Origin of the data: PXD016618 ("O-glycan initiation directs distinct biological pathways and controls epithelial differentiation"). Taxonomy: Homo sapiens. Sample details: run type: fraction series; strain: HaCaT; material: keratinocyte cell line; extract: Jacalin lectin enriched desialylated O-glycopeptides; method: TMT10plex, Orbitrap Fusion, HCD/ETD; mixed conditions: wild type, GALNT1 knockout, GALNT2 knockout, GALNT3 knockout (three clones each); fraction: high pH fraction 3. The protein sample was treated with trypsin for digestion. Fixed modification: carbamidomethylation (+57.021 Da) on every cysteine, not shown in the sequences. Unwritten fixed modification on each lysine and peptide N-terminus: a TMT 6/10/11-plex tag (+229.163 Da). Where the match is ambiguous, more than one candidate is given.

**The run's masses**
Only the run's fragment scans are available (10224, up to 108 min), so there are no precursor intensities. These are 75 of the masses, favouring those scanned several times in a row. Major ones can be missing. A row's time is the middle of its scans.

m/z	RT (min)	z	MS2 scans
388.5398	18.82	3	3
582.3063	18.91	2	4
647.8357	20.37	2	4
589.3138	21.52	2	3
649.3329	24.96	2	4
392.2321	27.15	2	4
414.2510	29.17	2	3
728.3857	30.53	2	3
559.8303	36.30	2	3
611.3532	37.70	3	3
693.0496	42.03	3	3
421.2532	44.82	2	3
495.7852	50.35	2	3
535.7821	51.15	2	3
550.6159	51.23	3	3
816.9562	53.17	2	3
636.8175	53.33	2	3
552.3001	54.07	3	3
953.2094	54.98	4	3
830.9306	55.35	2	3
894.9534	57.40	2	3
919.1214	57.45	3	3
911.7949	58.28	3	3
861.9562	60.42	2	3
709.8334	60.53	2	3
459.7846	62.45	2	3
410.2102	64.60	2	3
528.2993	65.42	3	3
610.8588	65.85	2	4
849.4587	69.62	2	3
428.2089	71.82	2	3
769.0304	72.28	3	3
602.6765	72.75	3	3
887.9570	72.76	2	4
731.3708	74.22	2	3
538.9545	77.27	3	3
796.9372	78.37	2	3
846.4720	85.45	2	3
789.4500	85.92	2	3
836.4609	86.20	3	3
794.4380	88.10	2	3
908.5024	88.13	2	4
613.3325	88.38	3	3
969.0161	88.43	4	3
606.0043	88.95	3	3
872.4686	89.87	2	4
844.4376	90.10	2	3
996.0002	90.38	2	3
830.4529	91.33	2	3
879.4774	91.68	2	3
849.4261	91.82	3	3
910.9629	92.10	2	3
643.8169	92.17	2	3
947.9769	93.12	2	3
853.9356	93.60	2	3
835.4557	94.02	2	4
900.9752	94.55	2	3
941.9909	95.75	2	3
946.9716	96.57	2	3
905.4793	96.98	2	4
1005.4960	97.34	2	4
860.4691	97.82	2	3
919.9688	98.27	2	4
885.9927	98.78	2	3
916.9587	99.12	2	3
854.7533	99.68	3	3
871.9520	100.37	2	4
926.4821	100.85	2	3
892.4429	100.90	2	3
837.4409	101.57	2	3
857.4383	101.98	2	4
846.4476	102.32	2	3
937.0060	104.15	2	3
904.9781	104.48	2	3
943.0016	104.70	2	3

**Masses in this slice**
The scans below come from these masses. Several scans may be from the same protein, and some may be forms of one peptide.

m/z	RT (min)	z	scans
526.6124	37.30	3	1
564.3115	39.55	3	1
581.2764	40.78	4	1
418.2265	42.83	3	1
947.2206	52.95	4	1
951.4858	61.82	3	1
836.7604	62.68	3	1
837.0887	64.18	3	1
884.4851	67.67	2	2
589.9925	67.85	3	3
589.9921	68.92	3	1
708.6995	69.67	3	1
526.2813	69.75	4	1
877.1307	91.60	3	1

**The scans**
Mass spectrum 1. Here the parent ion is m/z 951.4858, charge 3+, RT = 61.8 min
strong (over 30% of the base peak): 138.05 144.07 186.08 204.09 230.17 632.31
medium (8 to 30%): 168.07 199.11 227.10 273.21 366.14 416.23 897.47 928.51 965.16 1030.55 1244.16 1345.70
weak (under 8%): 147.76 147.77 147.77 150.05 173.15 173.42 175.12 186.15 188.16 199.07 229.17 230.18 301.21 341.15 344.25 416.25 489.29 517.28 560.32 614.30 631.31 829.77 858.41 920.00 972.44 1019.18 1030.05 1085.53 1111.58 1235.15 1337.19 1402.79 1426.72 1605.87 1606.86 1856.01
Ion assignments: 175.12 (y1 +R), 1402.79 (y10), 1856.01 (y14), 928.51 (y14 2+), 301.21 (b1 +A), 416.23 (b2 +D), 517.28 (b3 +T), 632.31 (b4 +D), 858.41 (b6 +PE), 972.44 (b7 +N), 1085.53 (b8 +L), 920.00 (y14-NH3 2+), 614.30 (b4-H2O), 273.21 (a1), 489.29 (a3), 138.05 (HexNAc fragment oxonium), 144.07 (HexNAc fragment oxonium), 168.07 (HexNAc-2H2O oxonium), 186.08 (HexNAc-H2O oxonium), 204.09 (HexNAc oxonium), 366.14 (HexHexNAc oxonium), 829.77 (Y0 3+), 897.47 (Y1 3+), 1244.16 (Y0 2+), 1345.70 (Y1 2+), 1426.72 (precursor 2+), 199.11 (int. PE-CO), 227.10 (int. PE), 341.15 (int. PEN), 230.17 (intact tag)
Peptide candidates:
* ADTDPENLPEISSQKTQR plus O-linked sugar of composition HexNAc1Hex1 (+365.132 Da), site not determined, probability 0.90

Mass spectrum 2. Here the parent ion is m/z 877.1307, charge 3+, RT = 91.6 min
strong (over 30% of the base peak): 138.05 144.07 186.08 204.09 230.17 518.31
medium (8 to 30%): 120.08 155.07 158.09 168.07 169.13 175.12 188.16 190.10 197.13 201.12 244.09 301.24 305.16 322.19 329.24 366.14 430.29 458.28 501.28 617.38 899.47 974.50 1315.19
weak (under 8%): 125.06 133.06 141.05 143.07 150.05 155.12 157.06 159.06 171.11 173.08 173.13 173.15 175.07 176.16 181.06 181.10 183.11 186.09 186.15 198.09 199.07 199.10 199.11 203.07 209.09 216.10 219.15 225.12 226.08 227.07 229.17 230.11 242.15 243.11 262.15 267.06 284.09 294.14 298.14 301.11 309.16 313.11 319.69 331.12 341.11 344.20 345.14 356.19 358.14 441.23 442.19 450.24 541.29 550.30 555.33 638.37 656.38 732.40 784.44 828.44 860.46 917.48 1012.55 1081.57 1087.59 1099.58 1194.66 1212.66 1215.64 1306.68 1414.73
Ion assignments: 175.12 (y1 +R), 322.19 (y2 +F), 518.31 (y4 +PV), 617.38 (y5 +V), 732.40 (y6 +D), 860.46 (y7 +Q), 917.48 (y8 +G), 974.50 (y9 +G), 1087.59 (y10 +L), 1215.64 (y11 +Q), 329.24 (b1 +V), 458.28 (b2 +E), 555.33 (b3 +P), 656.38 (b4 +T), 784.44 (b5 +Q), 899.47 (b6 +D), 1012.55 (b7 +I), 1099.58 (b8 +S), 1212.66 (b9 +I), 1414.73 (b11 +SD), 158.09 (y1-NH3), 305.16 (y2-NH3), 501.28 (y4-NH3), 450.24 (y8-H2O 2+), 638.37 (b4-H2O), 1081.57 (b8-H2O), 1194.66 (b9-H2O), 301.24 (a1), 430.29 (a2), 1315.19 (precursor 2+), 243.11 (int. GGQ), 301.11 (int. GQD), 313.11 (int. SDQ-H2O), 331.12 (int. SDQ), 344.20 (int. PVF), 345.14 (int. TQD), 356.19 (int. QLGG), 358.14 (int. GGQD), 442.19 (int. PTQD), 120.08 (Imm-F), 230.17 (intact tag)
Peptide candidates:
* VEPTQDISISDQLGGQDVPVFR, probability 0.99

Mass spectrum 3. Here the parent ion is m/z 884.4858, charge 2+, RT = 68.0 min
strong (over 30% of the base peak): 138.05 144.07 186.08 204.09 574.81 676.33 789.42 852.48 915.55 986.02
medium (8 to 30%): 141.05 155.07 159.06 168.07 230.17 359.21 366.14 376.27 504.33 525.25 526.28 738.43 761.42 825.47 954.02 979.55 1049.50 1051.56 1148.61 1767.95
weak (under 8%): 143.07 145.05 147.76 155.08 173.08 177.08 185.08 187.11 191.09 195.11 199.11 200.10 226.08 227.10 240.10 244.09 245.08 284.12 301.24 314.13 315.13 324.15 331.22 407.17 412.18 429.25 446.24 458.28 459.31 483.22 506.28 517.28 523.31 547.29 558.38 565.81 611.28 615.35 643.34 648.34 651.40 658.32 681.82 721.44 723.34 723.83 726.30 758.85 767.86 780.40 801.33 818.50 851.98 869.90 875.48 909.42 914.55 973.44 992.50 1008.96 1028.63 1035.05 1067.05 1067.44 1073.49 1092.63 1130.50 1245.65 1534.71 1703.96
Ion assignments: 376.27 (y1 +K), 523.31 (y2 +M[Oxidation]), 979.55 (y6), 1092.63 (y7 +I), 359.21 (b1 +E), 446.24 (b2 +S), 547.29 (b3 +T), 676.33 (b4 +E), 789.42 (b5 +I), 1245.65 (b9), 459.31 (y2-CH4SO), 506.28 (y2-NH3), 558.38 (y3-CH4SO), 721.44 (y4-CH4SO), 818.50 (y5-CH4SO), 915.55 (y6-CH4SO), 1028.63 (y7-CH4SO), 658.32 (b4-H2O), 331.22 (a1), 648.34 (a4), 761.42 (a5), 852.48 (precursor-CH4SO 2+), 875.48 (precursor-H2O 2+), 1767.95 (precursor), 230.17 (intact tag)
Peptide candidates:
* ESTEIPPYVM[Oxidation]K, probability 0.99

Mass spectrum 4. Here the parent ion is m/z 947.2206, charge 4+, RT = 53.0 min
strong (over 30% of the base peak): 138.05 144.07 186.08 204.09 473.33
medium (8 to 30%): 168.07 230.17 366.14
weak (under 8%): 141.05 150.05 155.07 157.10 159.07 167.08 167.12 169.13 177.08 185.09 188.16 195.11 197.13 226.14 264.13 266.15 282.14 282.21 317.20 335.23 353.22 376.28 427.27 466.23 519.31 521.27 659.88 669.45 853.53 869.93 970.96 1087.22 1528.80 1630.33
Ion assignments: none
Peptide candidates: none found

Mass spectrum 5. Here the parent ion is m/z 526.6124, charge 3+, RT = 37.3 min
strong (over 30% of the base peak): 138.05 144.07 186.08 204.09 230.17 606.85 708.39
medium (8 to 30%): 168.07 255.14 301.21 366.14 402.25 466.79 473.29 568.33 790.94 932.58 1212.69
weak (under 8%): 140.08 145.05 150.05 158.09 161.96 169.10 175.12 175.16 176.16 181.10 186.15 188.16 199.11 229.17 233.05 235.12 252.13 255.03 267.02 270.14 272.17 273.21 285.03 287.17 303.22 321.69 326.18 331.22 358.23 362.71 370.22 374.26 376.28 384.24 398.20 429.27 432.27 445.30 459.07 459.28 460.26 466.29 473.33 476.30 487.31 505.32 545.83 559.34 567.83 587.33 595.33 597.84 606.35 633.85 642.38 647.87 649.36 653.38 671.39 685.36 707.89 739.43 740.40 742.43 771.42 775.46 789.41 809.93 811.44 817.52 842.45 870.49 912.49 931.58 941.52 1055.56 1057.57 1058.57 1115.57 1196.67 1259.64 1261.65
Ion assignments: 175.12 (y1 +R), 272.17 (y2 +P), 740.40 (y7), 811.44 (y8 +A), 912.49 (y9 +T), 301.21 (b1 +A), 402.25 (b2 +T), 473.29 (b3 +A), 671.39 (b5 +PT), 742.43 (b6 +A), 870.49 (b7 +Q), 941.52 (b8 +A), 158.09 (y1-NH3), 255.14 (y2-NH3), 326.18 (y3-NH3), 384.24 (b2-H2O), 653.38 (b5-H2O), 273.21 (a1), 374.26 (a2), 445.30 (a3), 138.05 (HexNAc fragment oxonium), 144.07 (HexNAc fragment oxonium), 168.07 (HexNAc-2H2O oxonium), 186.08 (HexNAc-H2O oxonium), 204.09 (HexNAc oxonium), 366.14 (HexHexNAc oxonium), 606.85 (Y0 2+), 708.39 (Y1 2+), 1212.69 (Y0), 789.41 (precursor 2+), 169.10 (int. AP), 181.10 (int. PT-H2O), 199.11 (int. PT), 252.13 (int. TAP-H2O), 270.14 (int. TAP), 398.20 (int. PTAQ), 230.17 (intact tag)
Peptide candidates:
* ATAPTAQAPR, carrying O-linked sugar of composition HexNAc1Hex1 (+365.132 Da) at an undetermined site, probability 0.90

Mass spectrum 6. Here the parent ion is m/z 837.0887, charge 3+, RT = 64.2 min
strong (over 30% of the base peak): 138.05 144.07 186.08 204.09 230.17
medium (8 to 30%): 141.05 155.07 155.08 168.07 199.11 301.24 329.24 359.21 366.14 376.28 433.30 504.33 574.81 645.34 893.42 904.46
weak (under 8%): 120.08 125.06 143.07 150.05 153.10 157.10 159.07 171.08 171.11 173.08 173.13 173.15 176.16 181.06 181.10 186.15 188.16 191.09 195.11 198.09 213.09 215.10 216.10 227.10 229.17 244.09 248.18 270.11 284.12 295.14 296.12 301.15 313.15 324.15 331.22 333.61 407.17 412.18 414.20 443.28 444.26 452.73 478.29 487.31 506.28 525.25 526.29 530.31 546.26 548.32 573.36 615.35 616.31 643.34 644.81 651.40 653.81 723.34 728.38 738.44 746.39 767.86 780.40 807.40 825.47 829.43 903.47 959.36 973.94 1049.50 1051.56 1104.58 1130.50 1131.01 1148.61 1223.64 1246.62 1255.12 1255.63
Ion assignments: 376.28 (y1 +K), 433.30 (y2 +G), 548.32 (y3 +N[Deamidated]), 807.40 (y6 +SGD), 904.46 (y7 +P), 452.73 (y7 2+), 1104.58 (y9 +SL), 329.24 (b1 +V), 443.28 (b2 +N), 530.31 (b3 +S), 645.34 (b4 +D), 746.39 (b5 +T), 893.42 (b6 +M[Oxidation]), 728.38 (b5-H2O), 829.43 (b6-CH4SO), 301.24 (a1), 1255.12 (precursor 2+), 230.17 (intact tag), 1255.63 (precursor 2+ iso1)
Peptide candidates:
* VNSDTM[Oxidation]PTNTVSLPSGDN[Deamidated]GK, probability 0.90

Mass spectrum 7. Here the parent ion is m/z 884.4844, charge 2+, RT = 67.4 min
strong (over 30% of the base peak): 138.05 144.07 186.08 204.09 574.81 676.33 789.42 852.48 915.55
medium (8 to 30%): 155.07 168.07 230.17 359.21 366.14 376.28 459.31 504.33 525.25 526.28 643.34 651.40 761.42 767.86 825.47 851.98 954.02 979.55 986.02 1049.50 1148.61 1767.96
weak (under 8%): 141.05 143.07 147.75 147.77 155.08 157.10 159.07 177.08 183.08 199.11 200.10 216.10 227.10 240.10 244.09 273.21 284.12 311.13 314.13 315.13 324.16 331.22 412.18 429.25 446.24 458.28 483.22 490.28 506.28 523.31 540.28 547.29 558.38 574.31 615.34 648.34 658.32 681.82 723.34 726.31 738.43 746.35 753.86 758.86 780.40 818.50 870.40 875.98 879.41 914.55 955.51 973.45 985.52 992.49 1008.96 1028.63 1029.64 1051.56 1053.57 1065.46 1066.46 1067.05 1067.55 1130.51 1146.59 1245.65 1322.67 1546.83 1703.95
Same precursor as scan 3. The peaks in common include that scan's b2, b3, b4, b5, b9, y1, y2 and y6.
Ion assignments: 376.28 (y1 +K), 523.31 (y2 +M[Oxidation]), 979.55 (y6), 490.28 (y6 2+), 359.21 (b1 +E), 446.24 (b2 +S), 547.29 (b3 +T), 676.33 (b4 +E), 789.42 (b5 +I), 1146.59 (b8 +PPY), 1245.65 (b9 +V), 459.31 (y2-CH4SO), 506.28 (y2-NH3), 558.38 (y3-CH4SO), 818.50 (y5-CH4SO), 915.55 (y6-CH4SO), 458.28 (y6-CH4SO 2+), 1028.63 (y7-CH4SO), 658.32 (b4-H2O), 331.22 (a1), 648.34 (a4), 761.42 (a5), 852.48 (precursor-CH4SO 2+), 1767.96 (precursor), 230.17 (intact tag), 1029.64 (y7-CH4SO iso1)
Peptide candidates:
* ESTEIPPYVM[Oxidation]K, probability 0.99

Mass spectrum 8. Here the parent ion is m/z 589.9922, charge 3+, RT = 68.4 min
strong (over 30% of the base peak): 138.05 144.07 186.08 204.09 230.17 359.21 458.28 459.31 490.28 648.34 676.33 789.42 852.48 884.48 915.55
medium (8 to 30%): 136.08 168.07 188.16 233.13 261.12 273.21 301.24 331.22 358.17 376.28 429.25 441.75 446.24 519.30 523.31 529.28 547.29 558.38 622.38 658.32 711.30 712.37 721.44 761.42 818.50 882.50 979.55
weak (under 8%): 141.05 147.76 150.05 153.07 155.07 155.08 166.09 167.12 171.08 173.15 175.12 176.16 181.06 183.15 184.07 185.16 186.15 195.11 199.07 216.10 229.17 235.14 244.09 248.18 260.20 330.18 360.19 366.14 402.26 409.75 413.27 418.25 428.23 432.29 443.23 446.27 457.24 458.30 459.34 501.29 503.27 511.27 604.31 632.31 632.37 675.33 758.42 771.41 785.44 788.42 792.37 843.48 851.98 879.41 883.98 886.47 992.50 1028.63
The same neutral mass as scan 7, in a different charge state. Shared peaks include that scan's b2, b3, b4, b5, y1, y2, y6 and y6 2+.
Ion assignments: 376.28 (y1 +K), 523.31 (y2 +M[Oxidation]), 622.38 (y3 +V), 785.44 (y4 +Y), 882.50 (y5 +P), 441.75 (y5 2+), 979.55 (y6 +P), 490.28 (y6 2+), 359.21 (b1 +E), 446.24 (b2 +S), 547.29 (b3 +T), 676.33 (b4 +E), 789.42 (b5 +I), 886.47 (b6 +P), 459.31 (y2-CH4SO), 558.38 (y3-CH4SO), 721.44 (y4-CH4SO), 818.50 (y5-CH4SO), 409.75 (y5-CH4SO 2+), 915.55 (y6-CH4SO), 458.28 (y6-CH4SO 2+), 1028.63 (y7-CH4SO), 428.23 (b2-H2O), 529.28 (b3-H2O), 658.32 (b4-H2O), 771.41 (b5-H2O), 331.22 (a1), 418.25 (a2), 519.30 (a3), 648.34 (a4), 761.42 (a5), 884.48 (precursor 2+), 358.17 (int. PPY), 360.19 (int. PYV), 457.24 (int. PPYV), 136.08 (Imm-Y), 230.17 (intact tag)
Peptide candidates:
* ESTEIPPYVM[Oxidation]K, probability 0.99

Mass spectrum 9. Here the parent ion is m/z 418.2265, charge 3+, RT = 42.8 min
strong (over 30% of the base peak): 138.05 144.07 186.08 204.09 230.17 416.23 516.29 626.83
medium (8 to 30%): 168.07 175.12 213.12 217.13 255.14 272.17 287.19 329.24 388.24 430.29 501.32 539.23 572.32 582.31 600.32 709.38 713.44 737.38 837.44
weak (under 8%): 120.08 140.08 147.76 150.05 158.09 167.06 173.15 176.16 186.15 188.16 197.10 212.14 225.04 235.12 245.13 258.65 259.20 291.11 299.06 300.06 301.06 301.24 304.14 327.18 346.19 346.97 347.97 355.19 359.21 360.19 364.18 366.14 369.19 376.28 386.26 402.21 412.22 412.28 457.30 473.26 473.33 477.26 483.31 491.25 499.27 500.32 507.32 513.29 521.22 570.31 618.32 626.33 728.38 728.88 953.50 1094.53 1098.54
Ion assignments: 175.12 (y1 +R), 272.17 (y2 +P), 516.29 (y4 +PF), 258.65 (y4 2+), 327.18 (y5 2+ +H), 837.44 (y7 +PS), 287.19 (b1 +G), 416.23 (b2 +E), 513.29 (b3 +P), 600.32 (b4 +S), 737.38 (b5 +H), 369.19 (b5 2+), 491.25 (b7 2+ +PF), 158.09 (y1-NH3), 255.14 (y2-NH3), 402.21 (y3-NH3), 499.27 (y4-NH3), 582.31 (b4-H2O), 360.19 (b5-H2O 2+), 259.20 (a1), 388.24 (a2), 572.32 (a4), 709.38 (a5), 412.22 (precursor-H2O 3+), 626.83 (precursor 2+), 120.08 (Imm-F), 230.17 (intact tag)
Peptide candidates:
* GEPSHPFPR, probability 0.99

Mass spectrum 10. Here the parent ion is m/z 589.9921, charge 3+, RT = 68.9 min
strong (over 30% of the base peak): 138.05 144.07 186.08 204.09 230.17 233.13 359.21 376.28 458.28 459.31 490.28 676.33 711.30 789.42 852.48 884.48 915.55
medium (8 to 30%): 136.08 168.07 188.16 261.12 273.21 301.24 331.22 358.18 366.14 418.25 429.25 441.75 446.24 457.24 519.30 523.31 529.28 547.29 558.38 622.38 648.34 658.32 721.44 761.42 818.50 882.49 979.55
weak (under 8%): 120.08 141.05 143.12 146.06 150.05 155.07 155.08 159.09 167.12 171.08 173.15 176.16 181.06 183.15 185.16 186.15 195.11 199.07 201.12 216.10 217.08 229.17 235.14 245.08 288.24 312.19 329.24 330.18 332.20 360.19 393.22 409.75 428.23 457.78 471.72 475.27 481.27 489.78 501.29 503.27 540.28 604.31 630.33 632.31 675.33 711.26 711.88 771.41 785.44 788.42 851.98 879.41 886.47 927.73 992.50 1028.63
The same neutral mass as scan 7, in a different charge state, but 2 min later. Recurring here: scan 7's b2, b3, b4, b5, y1, y2, y6 and y6 2+.
Ion assignments: 376.28 (y1 +K), 523.31 (y2 +M[Oxidation]), 622.38 (y3 +V), 785.44 (y4 +Y), 393.22 (y4 2+), 882.49 (y5 +P), 441.75 (y5 2+), 979.55 (y6 +P), 490.28 (y6 2+), 359.21 (b1 +E), 446.24 (b2 +S), 547.29 (b3 +T), 676.33 (b4 +E), 789.42 (b5 +I), 886.47 (b6 +P), 459.31 (y2-CH4SO), 558.38 (y3-CH4SO), 721.44 (y4-CH4SO), 818.50 (y5-CH4SO), 409.75 (y5-CH4SO 2+), 915.55 (y6-CH4SO), 458.28 (y6-CH4SO 2+), 1028.63 (y7-CH4SO), 428.23 (b2-H2O), 529.28 (b3-H2O), 658.32 (b4-H2O), 771.41 (b5-H2O), 331.22 (a1), 418.25 (a2), 519.30 (a3), 648.34 (a4), 761.42 (a5), 884.48 (precursor 2+), 358.18 (int. PPY), 360.19 (int. PYV), 457.24 (int. PPYV), 136.08 (Imm-Y), 230.17 (intact tag)
Peptide candidates:
* ESTEIPPYVM[Oxidation]K, probability 0.99

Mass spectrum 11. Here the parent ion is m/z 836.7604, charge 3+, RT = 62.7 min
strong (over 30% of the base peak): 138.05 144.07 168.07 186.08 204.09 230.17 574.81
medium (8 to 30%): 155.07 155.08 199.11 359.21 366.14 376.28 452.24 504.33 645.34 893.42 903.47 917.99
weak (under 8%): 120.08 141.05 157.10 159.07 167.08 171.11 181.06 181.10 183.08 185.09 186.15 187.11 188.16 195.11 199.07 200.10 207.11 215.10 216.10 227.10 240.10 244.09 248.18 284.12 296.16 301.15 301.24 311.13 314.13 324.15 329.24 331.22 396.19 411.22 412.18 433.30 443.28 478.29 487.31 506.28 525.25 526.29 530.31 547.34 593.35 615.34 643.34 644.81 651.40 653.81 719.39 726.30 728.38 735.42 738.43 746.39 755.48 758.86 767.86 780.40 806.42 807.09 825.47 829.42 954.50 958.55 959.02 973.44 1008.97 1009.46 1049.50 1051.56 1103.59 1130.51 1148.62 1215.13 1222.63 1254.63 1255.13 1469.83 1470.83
Relative to scan 6, this peptide measures about 0.98 Da lighter. Shared peaks include scan 6's b1, b2, b3, b4, b5, b6, y1 and y2. Moved by the same mass, divided by the ion's charge: that scan's y3 to 547.34, y6 to 806.42, y7 to 903.47, y7 2+ to 452.24, y9 to 1103.59.
Ion assignments: 376.28 (y1 +K), 433.30 (y2 +G), 547.34 (y3 +N), 719.39 (y5 +GD), 806.42 (y6 +S), 903.47 (y7 +P), 452.24 (y7 2+), 1103.59 (y9 +SL), 329.24 (b1 +V), 443.28 (b2 +N), 530.31 (b3 +S), 645.34 (b4 +D), 746.39 (b5 +T), 893.42 (b6 +M[Oxidation]), 728.38 (b5-H2O), 829.42 (b6-CH4SO), 973.44 (b7-NH3), 301.24 (a1), 1254.63 (precursor 2+), 230.17 (intact tag), 1255.13 (precursor 2+ iso1)
Peptide candidates:
* VNSDTM[Oxidation]PTNTVSLPSGDNGK, probability 0.90

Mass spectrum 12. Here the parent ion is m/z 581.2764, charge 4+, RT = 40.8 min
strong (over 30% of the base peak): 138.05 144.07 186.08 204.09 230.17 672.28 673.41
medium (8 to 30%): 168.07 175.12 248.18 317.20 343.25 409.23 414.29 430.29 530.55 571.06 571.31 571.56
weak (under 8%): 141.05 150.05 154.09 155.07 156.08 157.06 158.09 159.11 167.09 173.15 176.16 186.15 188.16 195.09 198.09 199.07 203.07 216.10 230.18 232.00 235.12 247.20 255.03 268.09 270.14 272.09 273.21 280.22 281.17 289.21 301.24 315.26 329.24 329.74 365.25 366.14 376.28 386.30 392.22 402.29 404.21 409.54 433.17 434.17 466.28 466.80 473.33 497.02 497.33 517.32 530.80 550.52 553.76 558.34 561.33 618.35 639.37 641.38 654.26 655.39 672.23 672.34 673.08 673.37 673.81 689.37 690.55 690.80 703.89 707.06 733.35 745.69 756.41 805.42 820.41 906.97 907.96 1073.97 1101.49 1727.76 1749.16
Ion assignments: 175.12 (y1 +R), 409.23 (y3 +PH), 1101.49 (y10), 343.25 (b1 +L), 414.29 (b2 +A), 561.33 (b3 +M[Oxidation]), 618.35 (b4 +G), 820.41 (b6 +SD), 158.09 (y1-NH3), 497.33 (b3-CH4SO), 641.38 (b5-CH4SO), 756.41 (b6-CH4SO), 315.26 (a1), 386.30 (a2), 230.17 (intact tag)
Peptide candidates:
* LAM[Oxidation]GSDSQSVSSSSTQDPHR, probability 0.75

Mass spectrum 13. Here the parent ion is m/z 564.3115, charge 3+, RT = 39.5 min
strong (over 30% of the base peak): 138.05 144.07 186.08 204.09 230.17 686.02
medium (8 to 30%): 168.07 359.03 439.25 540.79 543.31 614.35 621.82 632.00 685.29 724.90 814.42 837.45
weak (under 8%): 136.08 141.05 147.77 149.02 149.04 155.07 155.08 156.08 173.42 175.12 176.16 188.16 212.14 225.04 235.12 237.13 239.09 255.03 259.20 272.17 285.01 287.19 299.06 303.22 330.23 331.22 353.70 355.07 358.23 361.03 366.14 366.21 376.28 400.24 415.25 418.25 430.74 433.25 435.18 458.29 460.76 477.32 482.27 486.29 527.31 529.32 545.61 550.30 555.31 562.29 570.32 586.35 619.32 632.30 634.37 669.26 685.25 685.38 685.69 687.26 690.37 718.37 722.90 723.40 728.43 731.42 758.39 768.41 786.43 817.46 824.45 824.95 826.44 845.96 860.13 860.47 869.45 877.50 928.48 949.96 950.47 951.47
Ion assignments: 175.12 (y1 +R), 272.17 (y2 +P), 529.32 (y4 +RT), 877.50 (y8), 439.25 (y8 2+), 287.19 (b1 +G), 358.23 (b2 +A), 415.25 (b3 +G), 486.29 (b4 +A), 543.31 (b5 +G), 614.35 (b6 +A), 685.38 (b7 +A), 814.42 (b8 +E), 353.70 (y6-NH3 2+), 860.47 (y8-NH3), 430.74 (y8-NH3 2+), 259.20 (a1), 330.23 (a2), 458.29 (a4), 586.35 (a6), 786.43 (a8), 845.96 (precursor 2+), 230.17 (intact tag)
Peptide candidates:
* GAGAGAAEPGPPRTPR, probability 0.90

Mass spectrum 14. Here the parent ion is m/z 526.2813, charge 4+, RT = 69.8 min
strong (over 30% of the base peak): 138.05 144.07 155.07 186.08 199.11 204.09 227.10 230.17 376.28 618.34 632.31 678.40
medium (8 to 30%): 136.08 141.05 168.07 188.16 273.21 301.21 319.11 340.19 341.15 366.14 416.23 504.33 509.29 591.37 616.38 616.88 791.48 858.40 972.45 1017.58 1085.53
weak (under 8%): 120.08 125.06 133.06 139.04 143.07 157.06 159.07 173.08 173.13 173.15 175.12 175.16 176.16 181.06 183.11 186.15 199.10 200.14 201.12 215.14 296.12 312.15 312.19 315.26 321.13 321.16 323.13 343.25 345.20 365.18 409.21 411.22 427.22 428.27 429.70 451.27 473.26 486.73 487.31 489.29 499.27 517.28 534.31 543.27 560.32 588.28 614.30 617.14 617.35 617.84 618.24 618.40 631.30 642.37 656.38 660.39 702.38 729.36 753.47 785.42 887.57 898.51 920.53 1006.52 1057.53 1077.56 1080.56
Ion assignments: 376.28 (y1 +K), 504.33 (y2 +Q), 591.37 (y3 +S), 678.40 (y4 +S), 791.48 (y5 +I), 920.53 (y6 +E), 1017.58 (y7 +P), 509.29 (y7 2+), 301.21 (b1 +A), 416.23 (b2 +D), 517.28 (b3 +T), 632.31 (b4 +D), 729.36 (b5 +P), 858.40 (b6 +E), 972.45 (b7 +N), 1085.53 (b8 +L), 487.31 (y2-NH3), 660.39 (y4-H2O), 499.27 (b3-H2O), 614.30 (b4-H2O), 273.21 (a1), 489.29 (a3), 1057.53 (a8), 323.13 (int. PEN-H2O), 340.19 (int. LPE), 341.15 (int. PEN), 427.22 (int. PEIS), 230.17 (intact tag)
Peptide candidates:
* ADTDPENLPEISSQK, probability 0.99

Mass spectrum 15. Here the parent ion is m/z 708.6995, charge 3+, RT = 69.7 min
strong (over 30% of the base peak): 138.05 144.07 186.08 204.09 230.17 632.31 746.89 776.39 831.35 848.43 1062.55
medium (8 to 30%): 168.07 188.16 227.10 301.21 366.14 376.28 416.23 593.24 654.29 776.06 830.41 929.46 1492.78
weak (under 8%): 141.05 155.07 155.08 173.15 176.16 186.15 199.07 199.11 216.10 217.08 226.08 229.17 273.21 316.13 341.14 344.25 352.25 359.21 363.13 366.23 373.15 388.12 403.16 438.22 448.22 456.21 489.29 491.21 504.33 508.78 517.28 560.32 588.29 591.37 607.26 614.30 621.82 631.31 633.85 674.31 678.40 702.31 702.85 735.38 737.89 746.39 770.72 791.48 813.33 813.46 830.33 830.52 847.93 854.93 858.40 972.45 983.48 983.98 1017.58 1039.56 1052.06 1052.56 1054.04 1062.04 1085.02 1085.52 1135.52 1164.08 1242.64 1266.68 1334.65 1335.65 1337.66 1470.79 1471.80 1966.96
Compared with scan 14, the neutral mass is about 21.98 Da heavier. Shared peaks include scan 14's b6, b7, b8, y1, y2, y3, y4 and y5. Shifted by that mass: scan 14's y7 to 1039.56.
Ion assignments: 376.28 (y1 +K), 504.33 (y2 +Q), 591.37 (y3 +S), 678.40 (y4 +S), 791.48 (y5 +I), 1039.56 (y7 +PE[Cation:Na]), 1266.68 (y9 +NL), 633.85 (y9 2+), 1492.78 (y11 +PE), 746.89 (y11 2+), 854.93 (y13 2+ +TD), 301.21 (b1 +A), 416.23 (b2 +D), 517.28 (b3 +T), 632.31 (b4 +D), 858.40 (b6 +PE), 972.45 (b7 +N), 1085.52 (b8 +L), 737.89 (y11-H2O 2+), 614.30 (b4-H2O), 273.21 (a1), 489.29 (a3), 830.41 (a6), 1062.55 (precursor 2+), 341.14 (int. PEN), 702.31 (int. PENLPE[Cation:Na]), 230.17 (intact tag)
Peptide candidates:
* ADTDPENLPEISSQK plus a sodium ion in place of a proton (+21.982 Da), site not determined, probability 0.90

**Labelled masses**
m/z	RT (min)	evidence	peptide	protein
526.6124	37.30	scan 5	ATAPTAQAPR with O-linked sugar of composition HexNAc1Hex1 (+365.132 Da) (unlocalised)	MEGF9
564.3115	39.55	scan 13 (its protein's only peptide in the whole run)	GAGAGAAEPGPPRTPR	GALNT12 (rests on one peptide)
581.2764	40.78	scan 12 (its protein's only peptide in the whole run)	LAM[Oxidation]GSDSQSVSSSSTQDPHR (uncertain)	ST6GAL1, if the peptide is right (rests on one peptide)
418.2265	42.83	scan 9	GEPSHPFPR	MEGF9
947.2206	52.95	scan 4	no label	-
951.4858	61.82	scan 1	ADTDPENLPEISSQKTQR with O-linked sugar of composition HexNAc1Hex1 (+365.132 Da); the site is not settled	MAN1B1
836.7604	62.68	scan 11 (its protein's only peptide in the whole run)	VNSDTM[Oxidation]PTNTVSLPSGDNGK	TENM3 (rests on one peptide)
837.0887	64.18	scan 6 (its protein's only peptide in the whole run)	VNSDTM[Oxidation]PTNTVSLPSGDN[Deamidated]GK	TENM3 (rests on one peptide)
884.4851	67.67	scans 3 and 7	ESTEIPPYVM[Oxidation]K	TM2D3
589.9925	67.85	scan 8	ESTEIPPYVM[Oxidation]K	TM2D3
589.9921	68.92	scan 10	ESTEIPPYVM[Oxidation]K	TM2D3
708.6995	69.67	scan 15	ADTDPENLPEISSQK with a sodium ion in place of a proton (+21.982 Da) (unlocalised)	MAN1B1
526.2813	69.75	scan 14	ADTDPENLPEISSQK	MAN1B1
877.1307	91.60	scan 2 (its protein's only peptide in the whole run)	VEPTQDISISDQLGGQDVPVFR	MFSD12 (rests on one peptide)

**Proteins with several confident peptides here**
- Scans 1, 14 and 15: 2 peptides of Endoplasmic reticulum mannosyl-oligosaccharide 1,2-alpha-mannosidase (MAN1B1, Q9UKM7). These scans cover residues 142-159 of its 699 residues.
- Scans 5 and 9: 2 peptides of Multiple epidermal growth factor-like domains protein 9 (MEGF9, Q9H1U4). These scans cover residues 61-79 of its 602 residues.